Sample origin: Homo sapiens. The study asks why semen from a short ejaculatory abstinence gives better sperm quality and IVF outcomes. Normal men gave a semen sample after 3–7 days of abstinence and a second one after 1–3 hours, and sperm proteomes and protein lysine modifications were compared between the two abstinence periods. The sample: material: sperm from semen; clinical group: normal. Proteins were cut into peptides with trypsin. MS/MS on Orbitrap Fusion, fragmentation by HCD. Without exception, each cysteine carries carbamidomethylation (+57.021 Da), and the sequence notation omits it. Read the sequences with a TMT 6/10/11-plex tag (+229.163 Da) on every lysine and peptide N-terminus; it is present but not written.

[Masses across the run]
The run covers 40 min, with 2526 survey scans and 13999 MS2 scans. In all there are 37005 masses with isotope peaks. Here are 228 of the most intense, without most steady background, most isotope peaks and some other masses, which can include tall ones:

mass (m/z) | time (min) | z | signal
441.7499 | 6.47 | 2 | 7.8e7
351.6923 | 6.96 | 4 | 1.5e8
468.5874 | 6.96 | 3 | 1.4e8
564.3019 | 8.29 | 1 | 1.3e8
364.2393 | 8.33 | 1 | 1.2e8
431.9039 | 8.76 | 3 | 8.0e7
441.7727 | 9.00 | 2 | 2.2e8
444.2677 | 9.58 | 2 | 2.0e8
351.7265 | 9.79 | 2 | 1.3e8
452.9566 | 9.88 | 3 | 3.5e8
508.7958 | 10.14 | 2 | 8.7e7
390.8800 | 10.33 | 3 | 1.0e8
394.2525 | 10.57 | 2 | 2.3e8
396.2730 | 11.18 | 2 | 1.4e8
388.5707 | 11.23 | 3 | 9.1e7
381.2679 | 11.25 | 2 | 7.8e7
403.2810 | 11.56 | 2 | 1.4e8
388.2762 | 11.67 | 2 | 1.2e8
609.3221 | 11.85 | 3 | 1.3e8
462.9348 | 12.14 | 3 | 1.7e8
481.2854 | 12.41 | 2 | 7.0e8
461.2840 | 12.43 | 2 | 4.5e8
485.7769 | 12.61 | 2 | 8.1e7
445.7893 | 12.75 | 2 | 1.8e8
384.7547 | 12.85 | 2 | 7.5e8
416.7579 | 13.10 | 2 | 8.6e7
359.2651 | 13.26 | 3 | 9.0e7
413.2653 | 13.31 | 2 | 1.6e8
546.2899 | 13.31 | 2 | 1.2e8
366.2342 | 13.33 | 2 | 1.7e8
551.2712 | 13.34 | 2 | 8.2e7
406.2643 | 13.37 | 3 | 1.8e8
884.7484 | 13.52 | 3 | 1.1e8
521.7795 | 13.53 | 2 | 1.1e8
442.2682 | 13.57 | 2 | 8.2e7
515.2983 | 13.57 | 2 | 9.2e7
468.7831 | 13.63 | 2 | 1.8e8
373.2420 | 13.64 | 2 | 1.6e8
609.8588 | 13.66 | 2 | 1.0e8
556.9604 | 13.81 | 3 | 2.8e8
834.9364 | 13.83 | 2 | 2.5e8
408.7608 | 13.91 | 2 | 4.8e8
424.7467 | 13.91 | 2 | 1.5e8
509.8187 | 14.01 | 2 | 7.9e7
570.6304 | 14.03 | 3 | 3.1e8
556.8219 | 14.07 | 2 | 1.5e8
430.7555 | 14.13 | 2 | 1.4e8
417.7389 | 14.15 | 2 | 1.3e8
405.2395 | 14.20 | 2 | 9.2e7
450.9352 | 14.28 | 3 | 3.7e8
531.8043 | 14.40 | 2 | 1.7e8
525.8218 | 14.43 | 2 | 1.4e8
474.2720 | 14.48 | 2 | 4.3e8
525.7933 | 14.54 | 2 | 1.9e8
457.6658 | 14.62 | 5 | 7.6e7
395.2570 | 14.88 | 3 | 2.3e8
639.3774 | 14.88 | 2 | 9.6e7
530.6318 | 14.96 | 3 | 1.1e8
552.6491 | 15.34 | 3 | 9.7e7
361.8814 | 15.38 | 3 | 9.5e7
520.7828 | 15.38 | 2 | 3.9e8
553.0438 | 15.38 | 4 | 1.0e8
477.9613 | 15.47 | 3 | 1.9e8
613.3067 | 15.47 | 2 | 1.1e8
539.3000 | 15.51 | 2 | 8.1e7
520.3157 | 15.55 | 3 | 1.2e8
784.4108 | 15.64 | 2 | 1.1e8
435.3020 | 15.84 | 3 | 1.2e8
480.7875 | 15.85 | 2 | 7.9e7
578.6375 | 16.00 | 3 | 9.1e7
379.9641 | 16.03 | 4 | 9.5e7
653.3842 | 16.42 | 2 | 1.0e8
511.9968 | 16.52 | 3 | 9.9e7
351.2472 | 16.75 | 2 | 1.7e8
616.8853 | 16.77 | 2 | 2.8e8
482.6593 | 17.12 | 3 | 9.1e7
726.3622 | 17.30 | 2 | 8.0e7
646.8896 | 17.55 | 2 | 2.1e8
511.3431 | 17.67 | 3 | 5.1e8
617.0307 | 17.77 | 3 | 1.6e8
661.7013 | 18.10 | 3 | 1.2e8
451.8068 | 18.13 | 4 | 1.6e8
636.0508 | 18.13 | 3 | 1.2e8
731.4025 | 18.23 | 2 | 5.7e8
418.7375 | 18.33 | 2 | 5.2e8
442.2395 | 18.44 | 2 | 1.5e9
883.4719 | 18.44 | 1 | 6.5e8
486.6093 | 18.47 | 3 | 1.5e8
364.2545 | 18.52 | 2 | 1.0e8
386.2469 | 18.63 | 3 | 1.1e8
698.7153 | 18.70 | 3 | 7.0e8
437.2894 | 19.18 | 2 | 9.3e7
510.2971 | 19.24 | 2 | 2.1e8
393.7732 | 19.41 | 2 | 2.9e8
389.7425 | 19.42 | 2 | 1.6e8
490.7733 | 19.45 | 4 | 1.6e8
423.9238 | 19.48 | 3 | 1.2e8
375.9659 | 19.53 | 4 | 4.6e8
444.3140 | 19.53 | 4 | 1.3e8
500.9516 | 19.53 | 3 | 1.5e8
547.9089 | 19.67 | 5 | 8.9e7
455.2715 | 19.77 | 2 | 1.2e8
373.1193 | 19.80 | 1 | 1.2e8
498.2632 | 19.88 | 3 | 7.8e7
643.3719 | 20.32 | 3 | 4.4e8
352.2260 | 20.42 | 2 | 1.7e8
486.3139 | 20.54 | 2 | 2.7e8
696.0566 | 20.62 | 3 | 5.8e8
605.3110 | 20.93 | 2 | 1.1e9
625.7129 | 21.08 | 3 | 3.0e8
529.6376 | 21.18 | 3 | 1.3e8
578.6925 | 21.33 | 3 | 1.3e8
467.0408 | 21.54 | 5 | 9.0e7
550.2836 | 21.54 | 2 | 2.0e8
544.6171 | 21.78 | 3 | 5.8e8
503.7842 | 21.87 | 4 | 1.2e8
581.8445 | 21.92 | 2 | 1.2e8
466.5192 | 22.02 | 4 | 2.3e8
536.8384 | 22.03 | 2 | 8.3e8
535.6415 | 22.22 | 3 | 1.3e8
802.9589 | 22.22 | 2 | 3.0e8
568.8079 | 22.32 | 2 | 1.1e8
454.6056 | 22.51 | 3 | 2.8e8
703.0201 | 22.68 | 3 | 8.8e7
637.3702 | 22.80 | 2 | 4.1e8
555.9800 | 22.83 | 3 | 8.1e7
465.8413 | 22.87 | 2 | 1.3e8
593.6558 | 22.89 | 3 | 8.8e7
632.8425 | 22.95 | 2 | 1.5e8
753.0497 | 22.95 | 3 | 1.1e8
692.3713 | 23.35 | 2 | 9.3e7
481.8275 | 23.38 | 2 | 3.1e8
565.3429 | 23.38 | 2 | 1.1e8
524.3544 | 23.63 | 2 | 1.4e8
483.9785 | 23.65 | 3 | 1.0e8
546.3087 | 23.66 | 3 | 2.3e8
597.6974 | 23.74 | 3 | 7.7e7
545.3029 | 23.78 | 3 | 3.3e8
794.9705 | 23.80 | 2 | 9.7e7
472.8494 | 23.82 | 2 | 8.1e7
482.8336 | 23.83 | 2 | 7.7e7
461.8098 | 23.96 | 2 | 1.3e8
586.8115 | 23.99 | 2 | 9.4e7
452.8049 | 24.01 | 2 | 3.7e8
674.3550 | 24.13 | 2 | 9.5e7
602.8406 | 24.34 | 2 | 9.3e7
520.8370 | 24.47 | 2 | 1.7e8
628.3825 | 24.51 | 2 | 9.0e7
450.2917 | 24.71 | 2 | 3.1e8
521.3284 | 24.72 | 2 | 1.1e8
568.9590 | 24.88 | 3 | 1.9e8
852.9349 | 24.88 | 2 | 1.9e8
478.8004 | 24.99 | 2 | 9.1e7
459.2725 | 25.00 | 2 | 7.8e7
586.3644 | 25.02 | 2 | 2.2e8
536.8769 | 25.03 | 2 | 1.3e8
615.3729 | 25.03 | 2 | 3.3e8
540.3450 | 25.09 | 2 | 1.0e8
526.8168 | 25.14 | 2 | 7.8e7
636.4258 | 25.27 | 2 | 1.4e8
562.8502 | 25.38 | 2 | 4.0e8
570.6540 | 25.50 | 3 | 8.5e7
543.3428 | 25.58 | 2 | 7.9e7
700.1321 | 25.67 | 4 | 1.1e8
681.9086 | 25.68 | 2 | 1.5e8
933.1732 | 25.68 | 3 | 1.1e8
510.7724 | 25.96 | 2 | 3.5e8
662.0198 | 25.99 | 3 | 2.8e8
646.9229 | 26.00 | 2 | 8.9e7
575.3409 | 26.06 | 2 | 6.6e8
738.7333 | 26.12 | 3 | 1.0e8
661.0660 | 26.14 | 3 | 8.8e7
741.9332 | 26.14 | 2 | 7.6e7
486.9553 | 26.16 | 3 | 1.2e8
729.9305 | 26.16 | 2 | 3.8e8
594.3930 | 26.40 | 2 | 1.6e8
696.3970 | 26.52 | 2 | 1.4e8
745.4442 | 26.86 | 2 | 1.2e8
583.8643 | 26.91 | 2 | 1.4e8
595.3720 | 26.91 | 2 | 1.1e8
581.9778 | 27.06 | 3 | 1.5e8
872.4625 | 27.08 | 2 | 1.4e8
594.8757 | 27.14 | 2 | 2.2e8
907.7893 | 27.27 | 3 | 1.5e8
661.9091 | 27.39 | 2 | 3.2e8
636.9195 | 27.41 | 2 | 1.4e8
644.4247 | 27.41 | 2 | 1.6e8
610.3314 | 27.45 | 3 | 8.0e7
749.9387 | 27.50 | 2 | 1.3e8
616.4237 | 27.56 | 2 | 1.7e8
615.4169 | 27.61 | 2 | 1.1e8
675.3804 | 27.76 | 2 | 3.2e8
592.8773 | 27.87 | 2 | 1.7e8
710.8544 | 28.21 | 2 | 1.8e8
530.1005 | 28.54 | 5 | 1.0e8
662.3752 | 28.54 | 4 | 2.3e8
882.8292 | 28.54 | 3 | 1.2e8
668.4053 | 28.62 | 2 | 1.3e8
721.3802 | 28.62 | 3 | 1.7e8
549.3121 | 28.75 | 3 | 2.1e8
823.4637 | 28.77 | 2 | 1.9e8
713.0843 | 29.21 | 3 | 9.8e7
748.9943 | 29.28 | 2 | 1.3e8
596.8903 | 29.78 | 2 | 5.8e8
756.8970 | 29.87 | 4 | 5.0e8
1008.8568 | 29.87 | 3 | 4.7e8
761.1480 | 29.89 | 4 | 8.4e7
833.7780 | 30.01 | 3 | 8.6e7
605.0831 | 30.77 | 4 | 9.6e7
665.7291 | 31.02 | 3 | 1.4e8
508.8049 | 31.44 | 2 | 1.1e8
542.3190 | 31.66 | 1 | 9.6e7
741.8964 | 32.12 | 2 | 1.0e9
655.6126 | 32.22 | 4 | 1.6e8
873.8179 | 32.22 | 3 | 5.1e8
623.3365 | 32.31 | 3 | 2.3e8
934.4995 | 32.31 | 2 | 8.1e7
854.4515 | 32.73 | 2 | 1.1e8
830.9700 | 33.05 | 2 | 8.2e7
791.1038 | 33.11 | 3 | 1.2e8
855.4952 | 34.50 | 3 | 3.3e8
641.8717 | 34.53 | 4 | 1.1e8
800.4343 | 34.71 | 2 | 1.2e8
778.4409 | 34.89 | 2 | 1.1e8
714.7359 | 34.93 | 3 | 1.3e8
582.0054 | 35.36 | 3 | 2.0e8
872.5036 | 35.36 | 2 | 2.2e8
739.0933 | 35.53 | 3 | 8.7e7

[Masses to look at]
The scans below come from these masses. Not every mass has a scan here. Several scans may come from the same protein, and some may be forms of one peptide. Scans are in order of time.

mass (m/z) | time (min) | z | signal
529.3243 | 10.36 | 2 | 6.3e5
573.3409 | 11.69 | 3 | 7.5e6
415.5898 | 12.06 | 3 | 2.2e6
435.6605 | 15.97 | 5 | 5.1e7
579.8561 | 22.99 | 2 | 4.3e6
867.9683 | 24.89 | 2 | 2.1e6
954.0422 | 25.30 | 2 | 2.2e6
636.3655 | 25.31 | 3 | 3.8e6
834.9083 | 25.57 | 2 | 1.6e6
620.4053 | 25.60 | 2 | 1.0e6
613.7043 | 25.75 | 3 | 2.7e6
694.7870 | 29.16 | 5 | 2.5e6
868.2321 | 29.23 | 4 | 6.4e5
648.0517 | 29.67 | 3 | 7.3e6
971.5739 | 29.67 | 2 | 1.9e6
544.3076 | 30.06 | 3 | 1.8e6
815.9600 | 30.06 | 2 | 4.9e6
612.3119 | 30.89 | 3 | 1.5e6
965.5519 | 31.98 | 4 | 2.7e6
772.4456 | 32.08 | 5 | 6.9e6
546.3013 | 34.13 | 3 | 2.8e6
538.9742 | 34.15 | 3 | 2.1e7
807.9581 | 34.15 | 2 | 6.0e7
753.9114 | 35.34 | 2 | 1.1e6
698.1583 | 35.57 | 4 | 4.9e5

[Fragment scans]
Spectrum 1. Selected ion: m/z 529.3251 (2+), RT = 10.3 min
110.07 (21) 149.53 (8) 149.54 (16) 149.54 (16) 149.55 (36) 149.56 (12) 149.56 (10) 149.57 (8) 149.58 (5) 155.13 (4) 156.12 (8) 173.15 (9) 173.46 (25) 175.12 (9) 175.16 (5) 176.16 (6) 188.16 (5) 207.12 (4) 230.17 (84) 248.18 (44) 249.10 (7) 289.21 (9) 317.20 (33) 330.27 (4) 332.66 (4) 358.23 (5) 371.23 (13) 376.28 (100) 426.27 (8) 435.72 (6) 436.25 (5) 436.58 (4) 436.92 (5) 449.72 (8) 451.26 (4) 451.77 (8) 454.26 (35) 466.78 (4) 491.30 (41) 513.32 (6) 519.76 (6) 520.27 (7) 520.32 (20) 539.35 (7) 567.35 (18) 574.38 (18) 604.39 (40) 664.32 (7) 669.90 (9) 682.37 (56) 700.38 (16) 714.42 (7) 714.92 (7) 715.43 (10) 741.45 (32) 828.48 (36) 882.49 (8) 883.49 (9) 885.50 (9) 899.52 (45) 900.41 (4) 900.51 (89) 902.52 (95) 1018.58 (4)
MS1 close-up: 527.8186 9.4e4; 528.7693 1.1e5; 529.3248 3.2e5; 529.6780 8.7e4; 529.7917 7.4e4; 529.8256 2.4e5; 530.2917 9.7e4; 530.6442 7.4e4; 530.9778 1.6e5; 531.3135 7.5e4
Peak annotations: -
Peptide: unassigned

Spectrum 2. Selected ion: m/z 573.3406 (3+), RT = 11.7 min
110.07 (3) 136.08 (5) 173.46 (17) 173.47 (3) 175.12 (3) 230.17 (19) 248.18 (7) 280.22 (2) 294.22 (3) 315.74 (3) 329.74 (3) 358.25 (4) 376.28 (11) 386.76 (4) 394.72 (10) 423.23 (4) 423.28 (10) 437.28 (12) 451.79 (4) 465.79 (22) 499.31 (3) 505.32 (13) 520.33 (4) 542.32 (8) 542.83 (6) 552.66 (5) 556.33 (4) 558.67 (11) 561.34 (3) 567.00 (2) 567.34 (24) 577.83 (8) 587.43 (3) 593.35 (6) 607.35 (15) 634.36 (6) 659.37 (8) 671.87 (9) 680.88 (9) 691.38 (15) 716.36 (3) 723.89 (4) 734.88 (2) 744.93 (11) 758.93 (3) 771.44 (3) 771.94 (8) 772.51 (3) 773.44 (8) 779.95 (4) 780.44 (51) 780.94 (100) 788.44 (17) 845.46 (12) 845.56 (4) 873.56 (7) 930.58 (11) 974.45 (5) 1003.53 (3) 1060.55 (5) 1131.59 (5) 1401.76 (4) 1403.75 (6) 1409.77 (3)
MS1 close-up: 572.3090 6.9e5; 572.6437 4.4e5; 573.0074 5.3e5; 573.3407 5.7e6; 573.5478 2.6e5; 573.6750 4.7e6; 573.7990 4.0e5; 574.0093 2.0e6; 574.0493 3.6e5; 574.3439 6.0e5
Peak annotations: 376.28 is y1, 505.32 is y2, 634.36 is y3, 691.38 is y4, 788.44 is y5, 394.72 is y5^2, 845.46 is y6, 423.23 is y6^2, 1003.53 is y8, 1060.55 is y9, 1131.59 is y10, 587.43 is b1, 294.22 is b1^2, 329.74 is b2^2, 358.25 is b3^2, 772.51 is b4, 386.76 is b4^2, 873.56 is b5, 437.28 is b5^2, 930.58 is b6, 465.79 is b6^2, 542.83 is b8^2, 607.35 is b9^2, 671.87 is b10^2, 845.56 is a5, 567.34 is precursor-18^3, 230.17 is intact tag
Peptide: KAGGTGPGEEK (0.99)
From: Acylamino-acid-releasing enzyme (APEH, P13798)

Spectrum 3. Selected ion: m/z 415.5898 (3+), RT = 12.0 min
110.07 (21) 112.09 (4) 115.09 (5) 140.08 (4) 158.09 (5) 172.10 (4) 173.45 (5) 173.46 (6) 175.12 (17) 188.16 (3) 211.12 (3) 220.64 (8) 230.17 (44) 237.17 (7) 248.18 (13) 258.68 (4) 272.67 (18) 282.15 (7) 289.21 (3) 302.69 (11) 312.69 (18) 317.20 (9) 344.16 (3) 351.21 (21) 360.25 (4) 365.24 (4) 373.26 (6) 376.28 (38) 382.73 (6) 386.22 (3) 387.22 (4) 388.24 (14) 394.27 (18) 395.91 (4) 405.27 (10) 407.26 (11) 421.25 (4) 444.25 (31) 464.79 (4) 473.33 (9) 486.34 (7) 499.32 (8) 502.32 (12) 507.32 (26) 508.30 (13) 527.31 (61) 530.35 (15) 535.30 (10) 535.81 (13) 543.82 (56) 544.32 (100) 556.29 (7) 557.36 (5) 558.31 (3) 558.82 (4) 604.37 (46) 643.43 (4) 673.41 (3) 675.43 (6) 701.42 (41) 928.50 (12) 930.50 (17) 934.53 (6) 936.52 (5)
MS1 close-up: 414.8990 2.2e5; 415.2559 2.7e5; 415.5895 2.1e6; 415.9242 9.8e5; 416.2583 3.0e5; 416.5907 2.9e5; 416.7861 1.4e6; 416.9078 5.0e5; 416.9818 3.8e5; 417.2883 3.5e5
Peak annotations: 376.28 is y1, 507.32 is y2, 604.37 is y3, 302.69 is y3^2, 701.42 is y4, 351.21 is y4^2, 464.79 is y6^2, 317.20 is b1, 388.24 is b2, 272.67 is b3^2, 527.31 is b3-17, 312.69 is b4-17^2, 289.21 is a1, 360.25 is a2, 112.09 is R-17 immonium, 230.17 is intact tag
Peptide: SARPPMK (0.99)
From: Unconventional myosin-Vb (MYO5B, Q9ULV0)

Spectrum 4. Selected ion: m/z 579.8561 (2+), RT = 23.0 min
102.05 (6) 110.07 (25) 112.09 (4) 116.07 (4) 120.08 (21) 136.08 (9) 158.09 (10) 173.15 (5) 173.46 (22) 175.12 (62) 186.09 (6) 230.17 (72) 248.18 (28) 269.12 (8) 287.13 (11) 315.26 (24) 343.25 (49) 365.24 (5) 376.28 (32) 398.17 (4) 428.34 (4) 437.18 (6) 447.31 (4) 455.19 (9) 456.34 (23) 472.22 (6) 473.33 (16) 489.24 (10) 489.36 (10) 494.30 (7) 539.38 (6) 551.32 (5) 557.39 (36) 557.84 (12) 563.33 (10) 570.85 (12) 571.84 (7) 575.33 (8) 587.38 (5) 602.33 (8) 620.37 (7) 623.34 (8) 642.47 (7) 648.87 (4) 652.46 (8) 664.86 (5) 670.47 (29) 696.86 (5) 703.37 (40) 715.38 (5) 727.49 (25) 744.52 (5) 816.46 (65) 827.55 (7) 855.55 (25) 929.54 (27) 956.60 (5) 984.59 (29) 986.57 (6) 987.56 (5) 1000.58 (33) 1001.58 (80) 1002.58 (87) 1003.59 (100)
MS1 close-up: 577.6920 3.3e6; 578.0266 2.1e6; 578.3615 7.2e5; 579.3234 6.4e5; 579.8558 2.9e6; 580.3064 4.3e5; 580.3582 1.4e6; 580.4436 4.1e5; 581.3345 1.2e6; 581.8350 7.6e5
Peak annotations: 175.12 is y1, 489.24 is y4, 703.37 is y6, 816.46 is y7, 343.25 is b1, 456.34 is b2, 557.39 is b3, 670.47 is b4, 727.49 is b5, 855.55 is b6, 984.59 is b7, 158.09 is y1-17, 287.13 is y2-17, 472.22 is y4-17, 539.38 is b3-18, 652.46 is b4-18, 315.26 is a1, 428.34 is a2, 642.47 is a4, 827.55 is a6, 956.60 is a7, 570.85 is precursor-18^2, 102.05 is E immonium, 112.09 is R-17 immonium, 230.17 is intact tag
Peptide: LITIGQER (0.99)
From: Actin-like protein 7B (ACTL7B, Q9Y614)

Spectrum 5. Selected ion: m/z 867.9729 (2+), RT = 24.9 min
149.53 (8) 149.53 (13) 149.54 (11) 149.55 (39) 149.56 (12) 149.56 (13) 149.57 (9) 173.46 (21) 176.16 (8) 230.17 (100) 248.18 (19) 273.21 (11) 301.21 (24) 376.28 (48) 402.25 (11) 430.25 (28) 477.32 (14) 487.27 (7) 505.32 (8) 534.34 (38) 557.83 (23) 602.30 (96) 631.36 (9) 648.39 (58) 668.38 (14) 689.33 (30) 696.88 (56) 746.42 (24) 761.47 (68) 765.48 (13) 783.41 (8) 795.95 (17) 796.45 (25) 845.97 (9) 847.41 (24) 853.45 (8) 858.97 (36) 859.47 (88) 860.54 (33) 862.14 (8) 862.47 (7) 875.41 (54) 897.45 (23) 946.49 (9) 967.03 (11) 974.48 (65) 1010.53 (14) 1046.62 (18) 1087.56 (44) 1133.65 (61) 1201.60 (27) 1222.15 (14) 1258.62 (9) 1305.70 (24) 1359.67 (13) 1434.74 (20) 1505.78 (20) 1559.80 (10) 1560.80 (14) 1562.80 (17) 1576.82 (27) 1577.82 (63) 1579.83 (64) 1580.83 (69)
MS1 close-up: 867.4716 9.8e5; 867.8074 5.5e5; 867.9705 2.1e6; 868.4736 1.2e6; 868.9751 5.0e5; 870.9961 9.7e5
Peak annotations: 376.28 is y1, 477.32 is y2, 534.34 is y3, 648.39 is y4, 761.47 is y5, 860.54 is y6, 1046.62 is y7, 1133.65 is y8, 1305.70 is y10, 1434.74 is y11, 301.21 is b1, 430.25 is b2, 487.27 is b3, 602.30 is b4, 689.33 is b5, 875.41 is b6, 974.48 is b7, 1087.56 is b8, 1201.60 is b9, 1258.62 is b10, 1359.67 is b11, 631.36 is y4-17, 273.21 is a1, 402.25 is a2, 847.41 is a6, 858.97 is precursor-18^2, 859.47 is precursor-17^2, 230.17 is intact tag
Peptide: AEGDSWVLNGTK (0.99)
From: Short-chain specific acyl-CoA dehydrogenase, mitochondrial (ACADS, P16219)

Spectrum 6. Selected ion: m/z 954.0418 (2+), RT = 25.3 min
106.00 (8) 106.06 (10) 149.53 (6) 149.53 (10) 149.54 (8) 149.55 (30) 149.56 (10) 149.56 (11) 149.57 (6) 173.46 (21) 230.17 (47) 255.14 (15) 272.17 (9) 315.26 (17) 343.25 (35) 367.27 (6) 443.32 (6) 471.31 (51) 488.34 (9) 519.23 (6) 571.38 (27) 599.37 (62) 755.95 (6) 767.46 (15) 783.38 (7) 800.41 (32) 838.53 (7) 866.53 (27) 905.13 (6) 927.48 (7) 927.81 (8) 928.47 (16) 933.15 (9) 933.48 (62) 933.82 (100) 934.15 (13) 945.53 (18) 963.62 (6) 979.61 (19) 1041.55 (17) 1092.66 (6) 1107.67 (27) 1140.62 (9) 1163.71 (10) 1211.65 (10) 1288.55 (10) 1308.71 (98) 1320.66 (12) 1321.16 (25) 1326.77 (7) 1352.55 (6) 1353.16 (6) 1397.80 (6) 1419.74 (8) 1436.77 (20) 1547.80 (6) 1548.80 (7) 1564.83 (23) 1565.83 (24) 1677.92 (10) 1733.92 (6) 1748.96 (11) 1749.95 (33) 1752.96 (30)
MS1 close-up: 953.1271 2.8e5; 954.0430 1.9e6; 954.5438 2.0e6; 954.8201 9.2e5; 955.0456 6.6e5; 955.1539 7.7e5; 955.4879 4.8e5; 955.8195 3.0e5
Peak annotations: 272.17 is y2, 519.23 is y4, 800.41 is y7, 928.47 is y8, 1041.55 is y9, 1140.62 is y10, 1211.65 is y11, 1308.71 is y12, 1436.77 is y13, 1564.83 is y14, 343.25 is b1, 471.31 is b2, 599.37 is b3, 767.46 is b5, 866.53 is b6, 979.61 is b7, 1107.67 is b8, 255.14 is y2-17, 783.38 is y7-17, 1419.74 is y13-17, 1547.80 is y14-17, 315.26 is a1, 443.32 is a2, 571.38 is a3, 838.53 is a6, 945.53 is precursor-17^2, 230.17 is intact tag, 1548.80 is y14-17 iso1, 1565.83 is y14 iso1
Peptide: LQQPAVLQPLASCPR (0.99)
From: Geranylgeranyl transferase type-2 subunit alpha (RABGGTA, Q92696)

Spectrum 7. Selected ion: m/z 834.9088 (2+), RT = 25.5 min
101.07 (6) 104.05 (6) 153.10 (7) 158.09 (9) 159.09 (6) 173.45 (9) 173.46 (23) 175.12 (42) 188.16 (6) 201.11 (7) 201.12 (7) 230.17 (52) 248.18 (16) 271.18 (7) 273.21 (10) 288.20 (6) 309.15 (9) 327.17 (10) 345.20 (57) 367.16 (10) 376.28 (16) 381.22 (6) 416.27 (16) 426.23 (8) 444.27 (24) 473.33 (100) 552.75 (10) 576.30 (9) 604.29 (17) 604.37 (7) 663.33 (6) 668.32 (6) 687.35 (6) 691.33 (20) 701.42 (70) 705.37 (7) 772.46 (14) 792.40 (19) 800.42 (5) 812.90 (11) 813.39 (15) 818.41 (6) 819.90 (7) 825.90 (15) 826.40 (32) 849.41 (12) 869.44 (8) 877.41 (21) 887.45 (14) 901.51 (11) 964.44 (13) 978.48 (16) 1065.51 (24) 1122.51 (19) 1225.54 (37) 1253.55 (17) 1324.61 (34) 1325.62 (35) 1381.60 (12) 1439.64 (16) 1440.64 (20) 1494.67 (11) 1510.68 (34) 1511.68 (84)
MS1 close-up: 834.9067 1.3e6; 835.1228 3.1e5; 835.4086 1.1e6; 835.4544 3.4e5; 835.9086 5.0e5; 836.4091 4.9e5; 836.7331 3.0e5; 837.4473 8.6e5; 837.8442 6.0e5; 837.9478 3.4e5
Peak annotations: 175.12 is y1, 288.20 is y2, 705.37 is y6, 792.40 is y7, 978.48 is y8, 1225.54 is y10, 1324.61 is y11, 345.20 is b1, 444.27 is b2, 691.33 is b4, 877.41 is b5, 964.44 is b6, 1122.51 is b8, 1253.55 is b9, 1381.60 is b10, 158.09 is y1-17, 271.18 is y2-17, 416.27 is a2, 576.30 is a3, 663.33 is a4, 849.41 is a5, 825.90 is precursor-18^2, 826.40 is precursor-17^2, 101.07 is Q immonium, 104.05 is M immonium, 159.09 is W immonium, 230.17 is intact tag, 1325.62 is y11 iso1
Peptide: DVCSWSTGMQLR (0.99)
From: Unconventional myosin-Vb (MYO5B, Q9ULV0)

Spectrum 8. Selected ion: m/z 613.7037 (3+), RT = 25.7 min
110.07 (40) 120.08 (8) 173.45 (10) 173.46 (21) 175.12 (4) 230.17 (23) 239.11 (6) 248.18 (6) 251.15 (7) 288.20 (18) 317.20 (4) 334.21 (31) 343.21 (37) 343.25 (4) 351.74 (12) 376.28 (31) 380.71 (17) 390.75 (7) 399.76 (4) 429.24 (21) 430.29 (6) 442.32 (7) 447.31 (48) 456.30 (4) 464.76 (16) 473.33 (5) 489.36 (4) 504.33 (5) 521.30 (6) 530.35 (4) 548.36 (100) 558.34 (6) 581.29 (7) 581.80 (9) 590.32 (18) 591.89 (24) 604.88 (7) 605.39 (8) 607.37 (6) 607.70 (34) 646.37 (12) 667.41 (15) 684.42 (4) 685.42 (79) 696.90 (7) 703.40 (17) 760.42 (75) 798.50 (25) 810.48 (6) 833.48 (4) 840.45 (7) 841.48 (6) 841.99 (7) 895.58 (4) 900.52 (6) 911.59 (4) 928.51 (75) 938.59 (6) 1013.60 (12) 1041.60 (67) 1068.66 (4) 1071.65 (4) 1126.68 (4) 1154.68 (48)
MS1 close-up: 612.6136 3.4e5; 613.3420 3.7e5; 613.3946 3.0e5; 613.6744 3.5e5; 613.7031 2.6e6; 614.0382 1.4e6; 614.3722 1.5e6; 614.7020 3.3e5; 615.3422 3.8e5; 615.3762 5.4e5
Peak annotations: 376.28 is y1, 447.31 is y2, 548.36 is y3, 685.42 is y4, 343.21 is y4^2, 798.50 is y5, 399.76 is y5^2, 911.59 is y6, 456.30 is y6^2, 317.20 is b1, 430.29 is b2, 590.32 is b3, 703.40 is b4, 760.42 is b5, 928.51 is b7, 1041.60 is b8, 1154.68 is b9, 646.37 is b10^2, 696.90 is b11^2, 530.35 is y3-18, 667.41 is y4-18, 334.21 is y4-18^2, 390.75 is y5-18^2, 900.52 is a7, 1013.60 is a8, 1126.68 is a9, 607.70 is precursor-18^3, 239.11 is internal HT, 251.15 is internal IH, 110.07 is H immonium, 230.17 is intact tag
Peptide: SLCLGPALIHTAK (0.99)
From: Succinate dehydrogenase cytochrome b560 subunit, mitochondrial (SDHC, Q99643)

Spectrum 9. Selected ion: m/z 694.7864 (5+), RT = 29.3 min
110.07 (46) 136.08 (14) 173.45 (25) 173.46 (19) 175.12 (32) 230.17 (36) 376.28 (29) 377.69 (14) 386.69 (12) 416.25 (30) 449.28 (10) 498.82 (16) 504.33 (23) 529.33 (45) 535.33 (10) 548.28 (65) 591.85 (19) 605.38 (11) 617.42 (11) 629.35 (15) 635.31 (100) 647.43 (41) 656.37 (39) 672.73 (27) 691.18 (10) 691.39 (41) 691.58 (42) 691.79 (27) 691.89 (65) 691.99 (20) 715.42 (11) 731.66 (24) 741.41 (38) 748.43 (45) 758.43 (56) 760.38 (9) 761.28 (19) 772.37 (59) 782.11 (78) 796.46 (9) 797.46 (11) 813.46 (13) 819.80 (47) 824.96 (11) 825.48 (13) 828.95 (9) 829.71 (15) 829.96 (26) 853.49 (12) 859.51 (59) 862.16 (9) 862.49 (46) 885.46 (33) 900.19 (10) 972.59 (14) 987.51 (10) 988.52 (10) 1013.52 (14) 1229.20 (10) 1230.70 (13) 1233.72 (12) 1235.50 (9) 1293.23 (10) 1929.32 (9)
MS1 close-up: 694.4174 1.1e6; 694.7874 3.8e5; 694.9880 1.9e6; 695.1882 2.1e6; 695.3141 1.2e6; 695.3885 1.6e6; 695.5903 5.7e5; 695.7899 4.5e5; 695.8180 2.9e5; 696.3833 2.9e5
Peak annotations: 175.12 is y1, 548.28 is y4, 635.31 is y5, 772.37 is y6, 386.69 is y6^2, 885.46 is y7, 1013.52 is y8, 449.28 is b3^2, 498.82 is b4^2, 591.85 is b6^2, 656.37 is b7^2, 691.89 is b8^2, 748.43 is b9^2, 829.96 is b10^2, 672.73 is b11^3, 715.42 is b12^3, 758.43 is b13^3, 782.11 is b14^3, 1229.20 is b15^2, 819.80 is b15^3, 1293.23 is b16^2, 862.49 is b16^3, 900.19 is b17^3, 377.69 is y6-18^2, 691.18 is precursor-18^5, 691.39 is precursor-17^5, 110.07 is H immonium, 136.08 is Y immonium, 230.17 is intact tag, 691.58 is precursor-17^5 iso1, 691.79 is precursor-17^5 iso2, 691.99 is precursor-17^5 iso3
Peptide: KYFVGEEALYKQEALQLHSPFER (0.99)
From: Actin-related protein T2 (ACTRT2, Q8TDY3)

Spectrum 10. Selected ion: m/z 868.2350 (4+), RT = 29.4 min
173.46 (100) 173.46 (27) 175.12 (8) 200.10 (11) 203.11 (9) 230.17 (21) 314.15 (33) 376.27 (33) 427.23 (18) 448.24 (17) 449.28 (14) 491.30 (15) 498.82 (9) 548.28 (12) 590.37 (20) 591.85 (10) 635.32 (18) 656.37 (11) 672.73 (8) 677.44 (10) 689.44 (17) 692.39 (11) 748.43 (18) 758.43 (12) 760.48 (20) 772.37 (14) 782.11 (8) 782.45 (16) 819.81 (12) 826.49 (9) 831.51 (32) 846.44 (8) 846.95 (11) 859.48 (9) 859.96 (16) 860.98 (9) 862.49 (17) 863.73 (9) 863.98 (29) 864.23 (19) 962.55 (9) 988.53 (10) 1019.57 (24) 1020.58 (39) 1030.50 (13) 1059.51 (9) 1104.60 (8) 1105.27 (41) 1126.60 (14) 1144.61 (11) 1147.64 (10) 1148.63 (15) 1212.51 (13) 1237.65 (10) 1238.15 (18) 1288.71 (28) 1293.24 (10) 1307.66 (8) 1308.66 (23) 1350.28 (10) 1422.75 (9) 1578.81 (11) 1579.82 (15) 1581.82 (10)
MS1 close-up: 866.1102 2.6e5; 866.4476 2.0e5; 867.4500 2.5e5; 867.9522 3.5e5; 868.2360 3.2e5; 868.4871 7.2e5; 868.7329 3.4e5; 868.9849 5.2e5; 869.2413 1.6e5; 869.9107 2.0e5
Same neutral mass as scan 9, in a different charge state and at about the same time. Recurring here: that scan's b14^3, b15^3, b16^2, b16^3, y1, y4, y5 and y6.
Peak annotations: 175.12 is y1, 548.28 is y4, 635.32 is y5, 772.37 is y6, 1126.60 is y9, 1144.61 is y17^2, 1237.65 is y19^2, 449.28 is b3^2, 498.82 is b4^2, 591.85 is b6^2, 656.37 is b7^2, 748.43 is b9^2, 672.73 is b11^3, 758.43 is b13^3, 782.11 is b14^3, 819.81 is b15^3, 1293.24 is b16^2, 862.49 is b16^3, 1308.66 is y11-18, 863.73 is precursor-18^4, 863.98 is precursor-17^4, 230.17 is intact tag, 782.45 is b14^3 iso1, 864.23 is precursor-17^4 iso1, 1238.15 is y19^2 iso1
Peptide: KYFVGEEALYKQEALQLHSPFER (0.99)
From: Actin-related protein T2 (ACTRT2, Q8TDY3)

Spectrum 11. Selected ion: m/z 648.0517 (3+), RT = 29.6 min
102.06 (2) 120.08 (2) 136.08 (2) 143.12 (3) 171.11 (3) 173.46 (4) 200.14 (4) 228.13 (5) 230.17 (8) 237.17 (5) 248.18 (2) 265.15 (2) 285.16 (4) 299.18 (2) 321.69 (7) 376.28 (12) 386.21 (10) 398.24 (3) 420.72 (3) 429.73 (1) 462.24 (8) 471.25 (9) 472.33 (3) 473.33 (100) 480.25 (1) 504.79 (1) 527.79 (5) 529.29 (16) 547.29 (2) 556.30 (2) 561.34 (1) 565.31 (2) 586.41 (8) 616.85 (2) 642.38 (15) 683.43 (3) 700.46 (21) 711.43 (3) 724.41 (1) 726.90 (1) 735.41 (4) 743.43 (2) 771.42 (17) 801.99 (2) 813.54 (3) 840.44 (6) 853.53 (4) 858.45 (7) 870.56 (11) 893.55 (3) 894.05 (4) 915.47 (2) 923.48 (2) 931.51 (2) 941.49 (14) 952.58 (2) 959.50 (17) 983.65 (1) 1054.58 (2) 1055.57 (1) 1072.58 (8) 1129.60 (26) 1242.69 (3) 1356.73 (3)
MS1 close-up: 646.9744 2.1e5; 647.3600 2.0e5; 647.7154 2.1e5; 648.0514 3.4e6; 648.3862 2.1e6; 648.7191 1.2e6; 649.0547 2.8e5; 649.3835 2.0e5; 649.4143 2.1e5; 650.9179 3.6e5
Peak annotations: 376.28 is y1, 473.33 is y2, 237.17 is y2^2, 586.41 is y3, 700.46 is y4, 813.54 is y5, 870.56 is y6, 983.65 is y7, 529.29 is b3, 642.38 is b4, 771.42 is b5, 858.45 is b6, 959.50 is b7, 1072.58 is b8, 1129.60 is b9, 1242.69 is b10, 1356.73 is b11, 683.43 is y4-17, 853.53 is y6-17, 840.44 is b6-18, 941.49 is b7-18, 1054.58 is b8-18, 1055.57 is b8-17, 743.43 is a5, 931.51 is a7, 143.12 is internal LG-28, 171.11 is internal LG, 200.14 is internal IN-28, 228.13 is internal IN, 285.16 is internal GIN, 398.24 is internal LGIN, 102.06 is E immonium, 230.17 is intact tag
Peptide: GNQLESTLGINLPK (0.99)
From: Leucine-rich repeat-containing protein 23 (LRRC23, Q53EV4)

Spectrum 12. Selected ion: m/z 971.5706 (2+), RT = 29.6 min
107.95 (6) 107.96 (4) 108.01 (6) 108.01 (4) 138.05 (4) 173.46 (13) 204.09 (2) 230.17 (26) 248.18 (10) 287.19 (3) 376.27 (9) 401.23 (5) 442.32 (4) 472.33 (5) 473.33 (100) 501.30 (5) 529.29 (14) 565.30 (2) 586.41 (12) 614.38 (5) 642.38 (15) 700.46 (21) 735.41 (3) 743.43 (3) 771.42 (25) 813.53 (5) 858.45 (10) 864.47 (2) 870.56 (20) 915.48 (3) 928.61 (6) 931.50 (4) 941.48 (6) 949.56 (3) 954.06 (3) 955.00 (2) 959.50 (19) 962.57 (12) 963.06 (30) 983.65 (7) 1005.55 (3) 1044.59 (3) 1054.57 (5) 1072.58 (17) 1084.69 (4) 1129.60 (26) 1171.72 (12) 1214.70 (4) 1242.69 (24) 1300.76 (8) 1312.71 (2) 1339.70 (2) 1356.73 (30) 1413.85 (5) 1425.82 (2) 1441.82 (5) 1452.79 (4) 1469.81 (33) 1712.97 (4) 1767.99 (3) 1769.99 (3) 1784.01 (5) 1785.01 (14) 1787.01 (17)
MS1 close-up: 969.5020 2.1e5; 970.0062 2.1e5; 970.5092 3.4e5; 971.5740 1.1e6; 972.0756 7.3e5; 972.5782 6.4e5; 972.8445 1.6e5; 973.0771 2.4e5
The same neutral mass as scan 11, in a different charge state and at about the same time. Recurring here: scan 11's b11, y1, y2, y3, y4, y5, y6 and y7.
Peak annotations: 376.27 is y1, 473.33 is y2, 586.41 is y3, 700.46 is y4, 813.53 is y5, 870.56 is y6, 983.65 is y7, 1084.69 is y8, 1171.72 is y9, 1300.76 is y10, 1413.85 is y11, 287.19 is b1, 401.23 is b2, 529.29 is b3, 642.38 is b4, 771.42 is b5, 858.45 is b6, 959.50 is b7, 1072.58 is b8, 1129.60 is b9, 1242.69 is b10, 1356.73 is b11, 1469.81 is b12, 1054.57 is b8-18, 1339.70 is b11-17, 1452.79 is b12-17, 501.30 is a3, 614.38 is a4, 743.43 is a5, 931.50 is a7, 1044.59 is a8, 1214.70 is a10, 1441.82 is a12, 962.57 is precursor-18^2, 963.06 is precursor-17^2, 230.17 is intact tag
Peptide: GNQLESTLGINLPK (0.99)
From: Leucine-rich repeat-containing protein 23 (LRRC23, Q53EV4)

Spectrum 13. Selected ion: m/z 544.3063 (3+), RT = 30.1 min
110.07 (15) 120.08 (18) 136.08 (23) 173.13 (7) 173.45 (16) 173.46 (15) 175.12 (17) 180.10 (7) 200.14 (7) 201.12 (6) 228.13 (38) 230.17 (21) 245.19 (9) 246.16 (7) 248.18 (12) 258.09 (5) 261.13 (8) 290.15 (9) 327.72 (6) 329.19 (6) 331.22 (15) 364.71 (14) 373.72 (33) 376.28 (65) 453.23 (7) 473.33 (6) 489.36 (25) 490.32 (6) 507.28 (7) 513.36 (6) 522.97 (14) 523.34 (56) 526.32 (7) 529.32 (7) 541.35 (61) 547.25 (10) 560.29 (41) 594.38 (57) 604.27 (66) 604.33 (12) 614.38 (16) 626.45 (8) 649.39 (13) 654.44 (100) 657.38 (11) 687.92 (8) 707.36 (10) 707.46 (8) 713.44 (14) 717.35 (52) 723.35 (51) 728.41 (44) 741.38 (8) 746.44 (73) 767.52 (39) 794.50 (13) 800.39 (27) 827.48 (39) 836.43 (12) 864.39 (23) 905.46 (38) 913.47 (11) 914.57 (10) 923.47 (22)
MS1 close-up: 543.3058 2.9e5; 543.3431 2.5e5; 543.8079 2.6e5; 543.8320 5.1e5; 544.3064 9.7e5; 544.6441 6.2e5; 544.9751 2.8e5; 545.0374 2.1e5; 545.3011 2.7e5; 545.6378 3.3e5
Peak annotations: 175.12 is y1, 290.15 is y2, 547.25 is y4, 604.27 is y5, 717.35 is y6, 864.39 is y7, 331.22 is b1, 541.35 is b3, 654.44 is b4, 767.52 is b5, 914.57 is b6, 800.39 is y7-64, 913.47 is y8-64, 523.34 is b3-18, 513.36 is a3, 626.45 is a4, 522.97 is precursor-64^3, 230.17 is intact tag
Peptide: TPLLLM(+15.99)LGQEDR (0.99)
From: Acylamino-acid-releasing enzyme (APEH, P13798)
Looks chimeric with: GSGEYLSLAFK/3 at m/z 543.98, with 376.28 is y1, 560.29 is b4, 594.38 is y3, 723.35 is b5, 794.50 is y5, 836.43 is b6, 923.47 is b7

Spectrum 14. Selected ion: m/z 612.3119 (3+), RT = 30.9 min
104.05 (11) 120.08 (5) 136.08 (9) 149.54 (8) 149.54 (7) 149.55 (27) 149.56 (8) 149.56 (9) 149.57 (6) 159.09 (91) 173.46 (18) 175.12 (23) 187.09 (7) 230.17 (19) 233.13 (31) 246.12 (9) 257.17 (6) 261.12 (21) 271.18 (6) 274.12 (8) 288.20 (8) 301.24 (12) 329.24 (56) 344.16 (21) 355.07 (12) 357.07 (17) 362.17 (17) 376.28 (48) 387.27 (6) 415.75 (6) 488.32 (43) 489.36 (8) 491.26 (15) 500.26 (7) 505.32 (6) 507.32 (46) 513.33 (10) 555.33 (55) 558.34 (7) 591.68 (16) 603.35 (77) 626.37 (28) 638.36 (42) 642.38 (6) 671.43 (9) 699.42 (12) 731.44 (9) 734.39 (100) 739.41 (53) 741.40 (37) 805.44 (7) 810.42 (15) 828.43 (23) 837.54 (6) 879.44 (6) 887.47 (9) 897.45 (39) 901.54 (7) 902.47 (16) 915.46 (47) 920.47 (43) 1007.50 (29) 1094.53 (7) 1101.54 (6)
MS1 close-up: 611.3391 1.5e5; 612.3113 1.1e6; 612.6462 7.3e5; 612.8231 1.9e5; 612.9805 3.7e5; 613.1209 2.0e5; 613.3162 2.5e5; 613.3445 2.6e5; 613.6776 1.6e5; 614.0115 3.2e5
Peak annotations: 175.12 is y1, 288.20 is y2, 387.27 is y3, 488.32 is y4, 603.35 is y5, 734.39 is y6, 920.47 is y7, 1007.50 is y8, 1094.53 is y9, 329.24 is b1, 555.33 is b3, 626.37 is b4, 741.40 is b5, 828.43 is b6, 915.46 is b7, 1101.54 is b8, 271.18 is y2-17, 810.42 is b6-18, 897.45 is b7-18, 301.24 is a1, 887.47 is a7, 246.12 is internal SW-28, 274.12 is internal SW, 104.05 is M immonium, 159.09 is W immonium, 230.17 is intact tag
Peptide: VPEAN(+0.98)SSWMDTVIR (0.99)
From: Dihydrolipoyllysine-residue acetyltransferase component of pyruvate dehydrogenase complex, mitochondrial (DLAT, P10515)

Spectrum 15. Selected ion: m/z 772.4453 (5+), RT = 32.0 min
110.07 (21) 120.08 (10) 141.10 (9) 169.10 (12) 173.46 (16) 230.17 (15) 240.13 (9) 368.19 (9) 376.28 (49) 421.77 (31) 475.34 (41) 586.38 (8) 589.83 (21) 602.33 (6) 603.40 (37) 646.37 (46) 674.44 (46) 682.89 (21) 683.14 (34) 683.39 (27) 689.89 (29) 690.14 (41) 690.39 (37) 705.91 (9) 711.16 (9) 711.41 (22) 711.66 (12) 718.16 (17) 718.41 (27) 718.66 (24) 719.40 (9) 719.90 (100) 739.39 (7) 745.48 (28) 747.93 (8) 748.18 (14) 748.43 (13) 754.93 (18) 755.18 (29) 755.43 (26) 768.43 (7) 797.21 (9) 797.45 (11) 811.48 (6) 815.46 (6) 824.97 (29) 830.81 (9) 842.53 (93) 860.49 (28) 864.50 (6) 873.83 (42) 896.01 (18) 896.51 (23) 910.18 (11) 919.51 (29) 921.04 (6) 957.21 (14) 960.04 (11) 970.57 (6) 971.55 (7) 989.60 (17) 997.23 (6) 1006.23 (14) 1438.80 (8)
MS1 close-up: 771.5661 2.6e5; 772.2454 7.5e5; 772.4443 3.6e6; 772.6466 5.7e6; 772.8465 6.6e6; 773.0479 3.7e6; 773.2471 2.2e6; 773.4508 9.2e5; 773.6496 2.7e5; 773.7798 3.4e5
Peak annotations: 376.28 is y1, 475.34 is y2, 603.40 is y3, 674.44 is y4, 745.48 is y5, 842.53 is y6, 421.77 is y6^2, 989.60 is y7, 921.04 is y12^2, 970.57 is y13^2, 589.83 is b6^2, 646.37 is b7^2, 1438.80 is b8, 719.90 is b8^2, 768.43 is b9^2, 824.97 is b10^2, 860.49 is b11^2, 896.01 is b12^2, 960.04 is b13^2, 830.81 is b16^3, 873.83 is b17^3, 919.51 is b18^3, 957.21 is b19^3, 1006.23 is b20^3, 586.38 is y3-17, 141.10 is internal PA-28, 169.10 is internal PA, 240.13 is internal PAA, 368.19 is internal PAAQ, 602.33 is internal DKE, 739.39 is internal DKEH, 110.07 is H immonium, 120.08 is F immonium, 230.17 is intact tag, 896.51 is b12^2 iso1
Peptide: DFAEKELFPIAAQVDKEHLFPAAQVK (0.99)
From: Short-chain specific acyl-CoA dehydrogenase, mitochondrial (ACADS, P16219)

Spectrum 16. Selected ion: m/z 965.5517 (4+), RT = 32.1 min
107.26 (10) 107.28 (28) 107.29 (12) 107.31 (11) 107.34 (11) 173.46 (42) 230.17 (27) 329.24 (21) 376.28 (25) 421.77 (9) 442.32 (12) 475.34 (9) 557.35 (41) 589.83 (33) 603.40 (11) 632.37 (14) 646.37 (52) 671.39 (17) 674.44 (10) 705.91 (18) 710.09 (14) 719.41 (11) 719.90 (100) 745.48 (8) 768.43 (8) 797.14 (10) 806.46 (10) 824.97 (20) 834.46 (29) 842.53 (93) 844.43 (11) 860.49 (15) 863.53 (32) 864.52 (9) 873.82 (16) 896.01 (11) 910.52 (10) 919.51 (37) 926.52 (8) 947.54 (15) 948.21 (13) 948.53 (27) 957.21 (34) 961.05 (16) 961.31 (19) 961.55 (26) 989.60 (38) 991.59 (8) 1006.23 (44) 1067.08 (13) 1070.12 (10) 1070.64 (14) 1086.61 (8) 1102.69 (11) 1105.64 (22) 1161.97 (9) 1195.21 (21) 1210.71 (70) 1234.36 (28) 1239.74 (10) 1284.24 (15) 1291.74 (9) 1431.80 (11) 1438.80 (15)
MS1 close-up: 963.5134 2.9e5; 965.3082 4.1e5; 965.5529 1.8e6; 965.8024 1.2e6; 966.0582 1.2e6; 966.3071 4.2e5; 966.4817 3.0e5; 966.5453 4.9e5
Peak annotations: 376.28 is y1, 475.34 is y2, 603.40 is y3, 674.44 is y4, 745.48 is y5, 842.53 is y6, 421.77 is y6^2, 989.60 is y7, 1102.69 is y8, 1239.74 is y9, 863.53 is y11^2, 1070.12 is y15^2, 1105.64 is y16^2, 1210.71 is y18^2, 1284.24 is y19^2, 589.83 is b6^2, 1291.74 is b7, 646.37 is b7^2, 1438.80 is b8, 719.90 is b8^2, 768.43 is b9^2, 824.97 is b10^2, 860.49 is b11^2, 896.01 is b12^2, 1067.08 is b15^2, 873.82 is b17^3, 919.51 is b18^3, 957.21 is b19^3, 1006.23 is b20^3, 961.05 is precursor-17^4, 230.17 is intact tag, 961.31 is precursor-17^4 iso1, 961.55 is precursor-17^4 iso2
Peptide: DFAEKELFPIAAQVDKEHLFPAAQVK with an M+1 precursor (0.99)
From: Short-chain specific acyl-CoA dehydrogenase, mitochondrial (ACADS, P16219)

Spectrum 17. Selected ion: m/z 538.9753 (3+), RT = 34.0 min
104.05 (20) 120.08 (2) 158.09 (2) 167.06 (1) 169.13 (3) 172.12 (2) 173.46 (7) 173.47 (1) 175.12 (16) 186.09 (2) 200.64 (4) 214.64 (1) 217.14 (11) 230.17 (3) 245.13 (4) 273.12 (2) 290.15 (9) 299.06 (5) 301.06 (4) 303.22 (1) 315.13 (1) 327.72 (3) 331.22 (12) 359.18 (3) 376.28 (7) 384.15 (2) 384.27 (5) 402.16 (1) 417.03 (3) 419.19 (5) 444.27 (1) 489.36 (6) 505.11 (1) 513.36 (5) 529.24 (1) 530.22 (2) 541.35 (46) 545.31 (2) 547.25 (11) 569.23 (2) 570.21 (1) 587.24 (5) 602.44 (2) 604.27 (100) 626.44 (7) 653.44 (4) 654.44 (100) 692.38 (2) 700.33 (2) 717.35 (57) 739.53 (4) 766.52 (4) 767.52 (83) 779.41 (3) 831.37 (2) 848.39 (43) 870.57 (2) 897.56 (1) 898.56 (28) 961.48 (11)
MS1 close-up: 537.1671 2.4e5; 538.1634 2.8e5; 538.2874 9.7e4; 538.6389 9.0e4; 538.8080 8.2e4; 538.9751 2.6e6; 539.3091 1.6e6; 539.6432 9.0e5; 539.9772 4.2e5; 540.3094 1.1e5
Relative to scan 13, this peptide measures about 15.99 Da lighter. Recurring here: scan 13's b3, b4, b5, y1, y2, y4, y5 and y6. Shifted by that mass: scan 13's b6 to 898.56, y7 to 848.39.
Peak annotations: 175.12 is y1, 290.15 is y2, 419.19 is y3, 547.25 is y4, 604.27 is y5, 717.35 is y6, 359.18 is y6^2, 848.39 is y7, 961.48 is y8, 331.22 is b1, 541.35 is b3, 654.44 is b4, 767.52 is b5, 898.56 is b6, 158.09 is y1-17, 273.12 is y2-17, 402.16 is y3-17, 529.24 is y4-18, 530.22 is y4-17, 587.24 is y5-17, 700.33 is y6-17, 831.37 is y7-17, 303.22 is a1, 513.36 is a3, 626.44 is a4, 739.53 is a5, 870.57 is a6, 186.09 is internal GQ, 217.14 is internal LM-28, 245.13 is internal LM, 315.13 is internal GQE, 104.05 is M immonium, 230.17 is intact tag
Peptide: TPLLLMLGQEDR (0.99)
From: Acylamino-acid-releasing enzyme (APEH, P13798)

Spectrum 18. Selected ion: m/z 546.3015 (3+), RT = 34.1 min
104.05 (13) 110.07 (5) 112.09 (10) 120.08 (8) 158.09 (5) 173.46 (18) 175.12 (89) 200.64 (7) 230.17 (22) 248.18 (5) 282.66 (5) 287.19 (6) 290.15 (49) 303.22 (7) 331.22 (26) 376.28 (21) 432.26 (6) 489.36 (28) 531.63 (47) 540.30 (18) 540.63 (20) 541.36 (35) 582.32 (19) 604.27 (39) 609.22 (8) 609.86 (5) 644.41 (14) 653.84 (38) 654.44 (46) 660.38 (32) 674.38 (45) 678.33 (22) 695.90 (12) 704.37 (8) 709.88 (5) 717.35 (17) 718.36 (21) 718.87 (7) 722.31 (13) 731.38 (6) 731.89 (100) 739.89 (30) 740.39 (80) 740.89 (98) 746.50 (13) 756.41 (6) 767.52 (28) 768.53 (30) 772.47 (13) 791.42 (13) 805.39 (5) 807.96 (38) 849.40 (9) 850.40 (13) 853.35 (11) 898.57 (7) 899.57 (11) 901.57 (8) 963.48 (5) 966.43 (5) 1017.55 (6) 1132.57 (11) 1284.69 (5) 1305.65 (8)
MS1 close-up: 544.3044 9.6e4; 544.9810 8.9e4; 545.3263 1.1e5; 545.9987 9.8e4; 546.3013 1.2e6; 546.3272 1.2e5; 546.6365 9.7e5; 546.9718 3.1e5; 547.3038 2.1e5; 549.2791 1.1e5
Relative to scan 17, the neutral mass is about 21.98 Da heavier. Recurring here: scan 17's b1, b3, b4, b5, b6, y1 and y2.
Peak annotations: 175.12 is y1, 290.15 is y2, 653.84 is y11^2, 331.22 is b1, 541.36 is b3, 654.44 is b4, 767.52 is b5, 898.57 is b6, 158.09 is y1-17, 609.22 is y5-17, 722.31 is y6-17, 853.35 is y7-17, 966.43 is y8-17, 303.22 is a1, 540.30 is precursor-18^3, 104.05 is M immonium, 112.09 is R-17 immonium, 230.17 is intact tag, 540.63 is precursor-18^3 iso1
Peptide: TPLLLMLGQEDR + a sodium ion in place of a proton (+21.982 Da) (site open) (0.90)
From: Acylamino-acid-releasing enzyme (APEH, P13798)

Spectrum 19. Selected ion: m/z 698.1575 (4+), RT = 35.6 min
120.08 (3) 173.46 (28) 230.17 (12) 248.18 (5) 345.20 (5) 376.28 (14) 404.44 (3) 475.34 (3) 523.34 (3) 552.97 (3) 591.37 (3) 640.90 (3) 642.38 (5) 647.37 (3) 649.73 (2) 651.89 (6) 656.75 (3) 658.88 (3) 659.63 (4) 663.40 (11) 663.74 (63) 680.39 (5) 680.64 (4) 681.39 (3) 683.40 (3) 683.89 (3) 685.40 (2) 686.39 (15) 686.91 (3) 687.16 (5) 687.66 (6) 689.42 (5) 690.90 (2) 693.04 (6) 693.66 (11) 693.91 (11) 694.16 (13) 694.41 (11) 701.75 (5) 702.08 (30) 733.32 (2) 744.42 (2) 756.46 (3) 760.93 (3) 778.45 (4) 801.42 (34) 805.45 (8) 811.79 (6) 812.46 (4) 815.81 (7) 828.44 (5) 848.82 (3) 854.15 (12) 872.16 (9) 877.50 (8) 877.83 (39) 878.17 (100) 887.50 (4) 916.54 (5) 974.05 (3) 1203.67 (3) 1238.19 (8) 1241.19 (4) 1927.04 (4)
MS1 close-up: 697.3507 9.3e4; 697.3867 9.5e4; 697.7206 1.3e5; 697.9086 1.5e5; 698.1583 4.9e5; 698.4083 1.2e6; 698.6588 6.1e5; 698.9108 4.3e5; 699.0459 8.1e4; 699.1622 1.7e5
Peak annotations: -
Peptide: unknown

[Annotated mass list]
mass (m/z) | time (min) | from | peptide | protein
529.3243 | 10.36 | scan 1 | not assigned | -
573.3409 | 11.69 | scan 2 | KAGGTGPGEEK | APEH
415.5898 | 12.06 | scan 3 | SARPPMK | MYO5B
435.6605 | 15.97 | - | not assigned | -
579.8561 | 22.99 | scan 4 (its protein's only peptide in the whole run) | LITIGQER | ACTL7B (rests on one peptide)
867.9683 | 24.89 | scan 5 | AEGDSWVLNGTK | ACADS
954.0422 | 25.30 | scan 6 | LQQPAVLQPLASCPR | RABGGTA
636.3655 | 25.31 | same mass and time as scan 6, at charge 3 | LQQPAVLQPLASCPR | RABGGTA
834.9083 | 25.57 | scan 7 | DVCSWSTGMQLR | MYO5B
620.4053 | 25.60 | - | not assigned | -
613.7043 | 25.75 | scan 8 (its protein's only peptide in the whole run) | SLCLGPALIHTAK | SDHC (rests on one peptide)
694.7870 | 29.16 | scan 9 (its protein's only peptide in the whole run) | KYFVGEEALYKQEALQLHSPFER | ACTRT2 (rests on one peptide)
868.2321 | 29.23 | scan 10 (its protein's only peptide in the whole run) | KYFVGEEALYKQEALQLHSPFER | ACTRT2 (rests on one peptide)
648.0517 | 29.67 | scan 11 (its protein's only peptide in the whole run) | GNQLESTLGINLPK | LRRC23 (rests on one peptide)
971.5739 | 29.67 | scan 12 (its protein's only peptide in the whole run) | GNQLESTLGINLPK | LRRC23 (rests on one peptide)
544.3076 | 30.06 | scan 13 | TPLLLM(+15.99)LGQEDR | APEH
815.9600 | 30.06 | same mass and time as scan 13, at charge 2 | TPLLLM(+15.99)LGQEDR | APEH
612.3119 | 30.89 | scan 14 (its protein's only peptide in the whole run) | VPEAN(+0.98)SSWMDTVIR | DLAT (rests on one peptide)
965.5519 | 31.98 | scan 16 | DFAEKELFPIAAQVDKEHLFPAAQVK with an M+1 precursor | ACADS
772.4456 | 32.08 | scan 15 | DFAEKELFPIAAQVDKEHLFPAAQVK | ACADS
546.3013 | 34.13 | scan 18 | TPLLLMLGQEDR plus a sodium ion in place of a proton (+21.982 Da), site not determined | APEH
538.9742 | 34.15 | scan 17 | TPLLLMLGQEDR | APEH
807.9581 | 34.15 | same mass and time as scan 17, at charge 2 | TPLLLMLGQEDR | APEH
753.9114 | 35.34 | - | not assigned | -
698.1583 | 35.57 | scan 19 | not assigned | -

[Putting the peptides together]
- Scans 2, 13, 17 and 18: 2 peptides of Acylamino-acid-releasing enzyme (APEH, P13798). These scans cover residues 108-118 and 665-676 of its 732 residues.
- Scans 3 and 7: 2 peptides of Unconventional myosin-Vb (MYO5B, Q9ULV0). These scans cover residues 616-622 and 1702-1713 of its 1848 residues.
- Scans 5, 15 and 16: 2 peptides of Short-chain specific acyl-CoA dehydrogenase, mitochondrial (ACADS, P16219). These scans cover residues 47-72 and 172-183 of its 412 residues.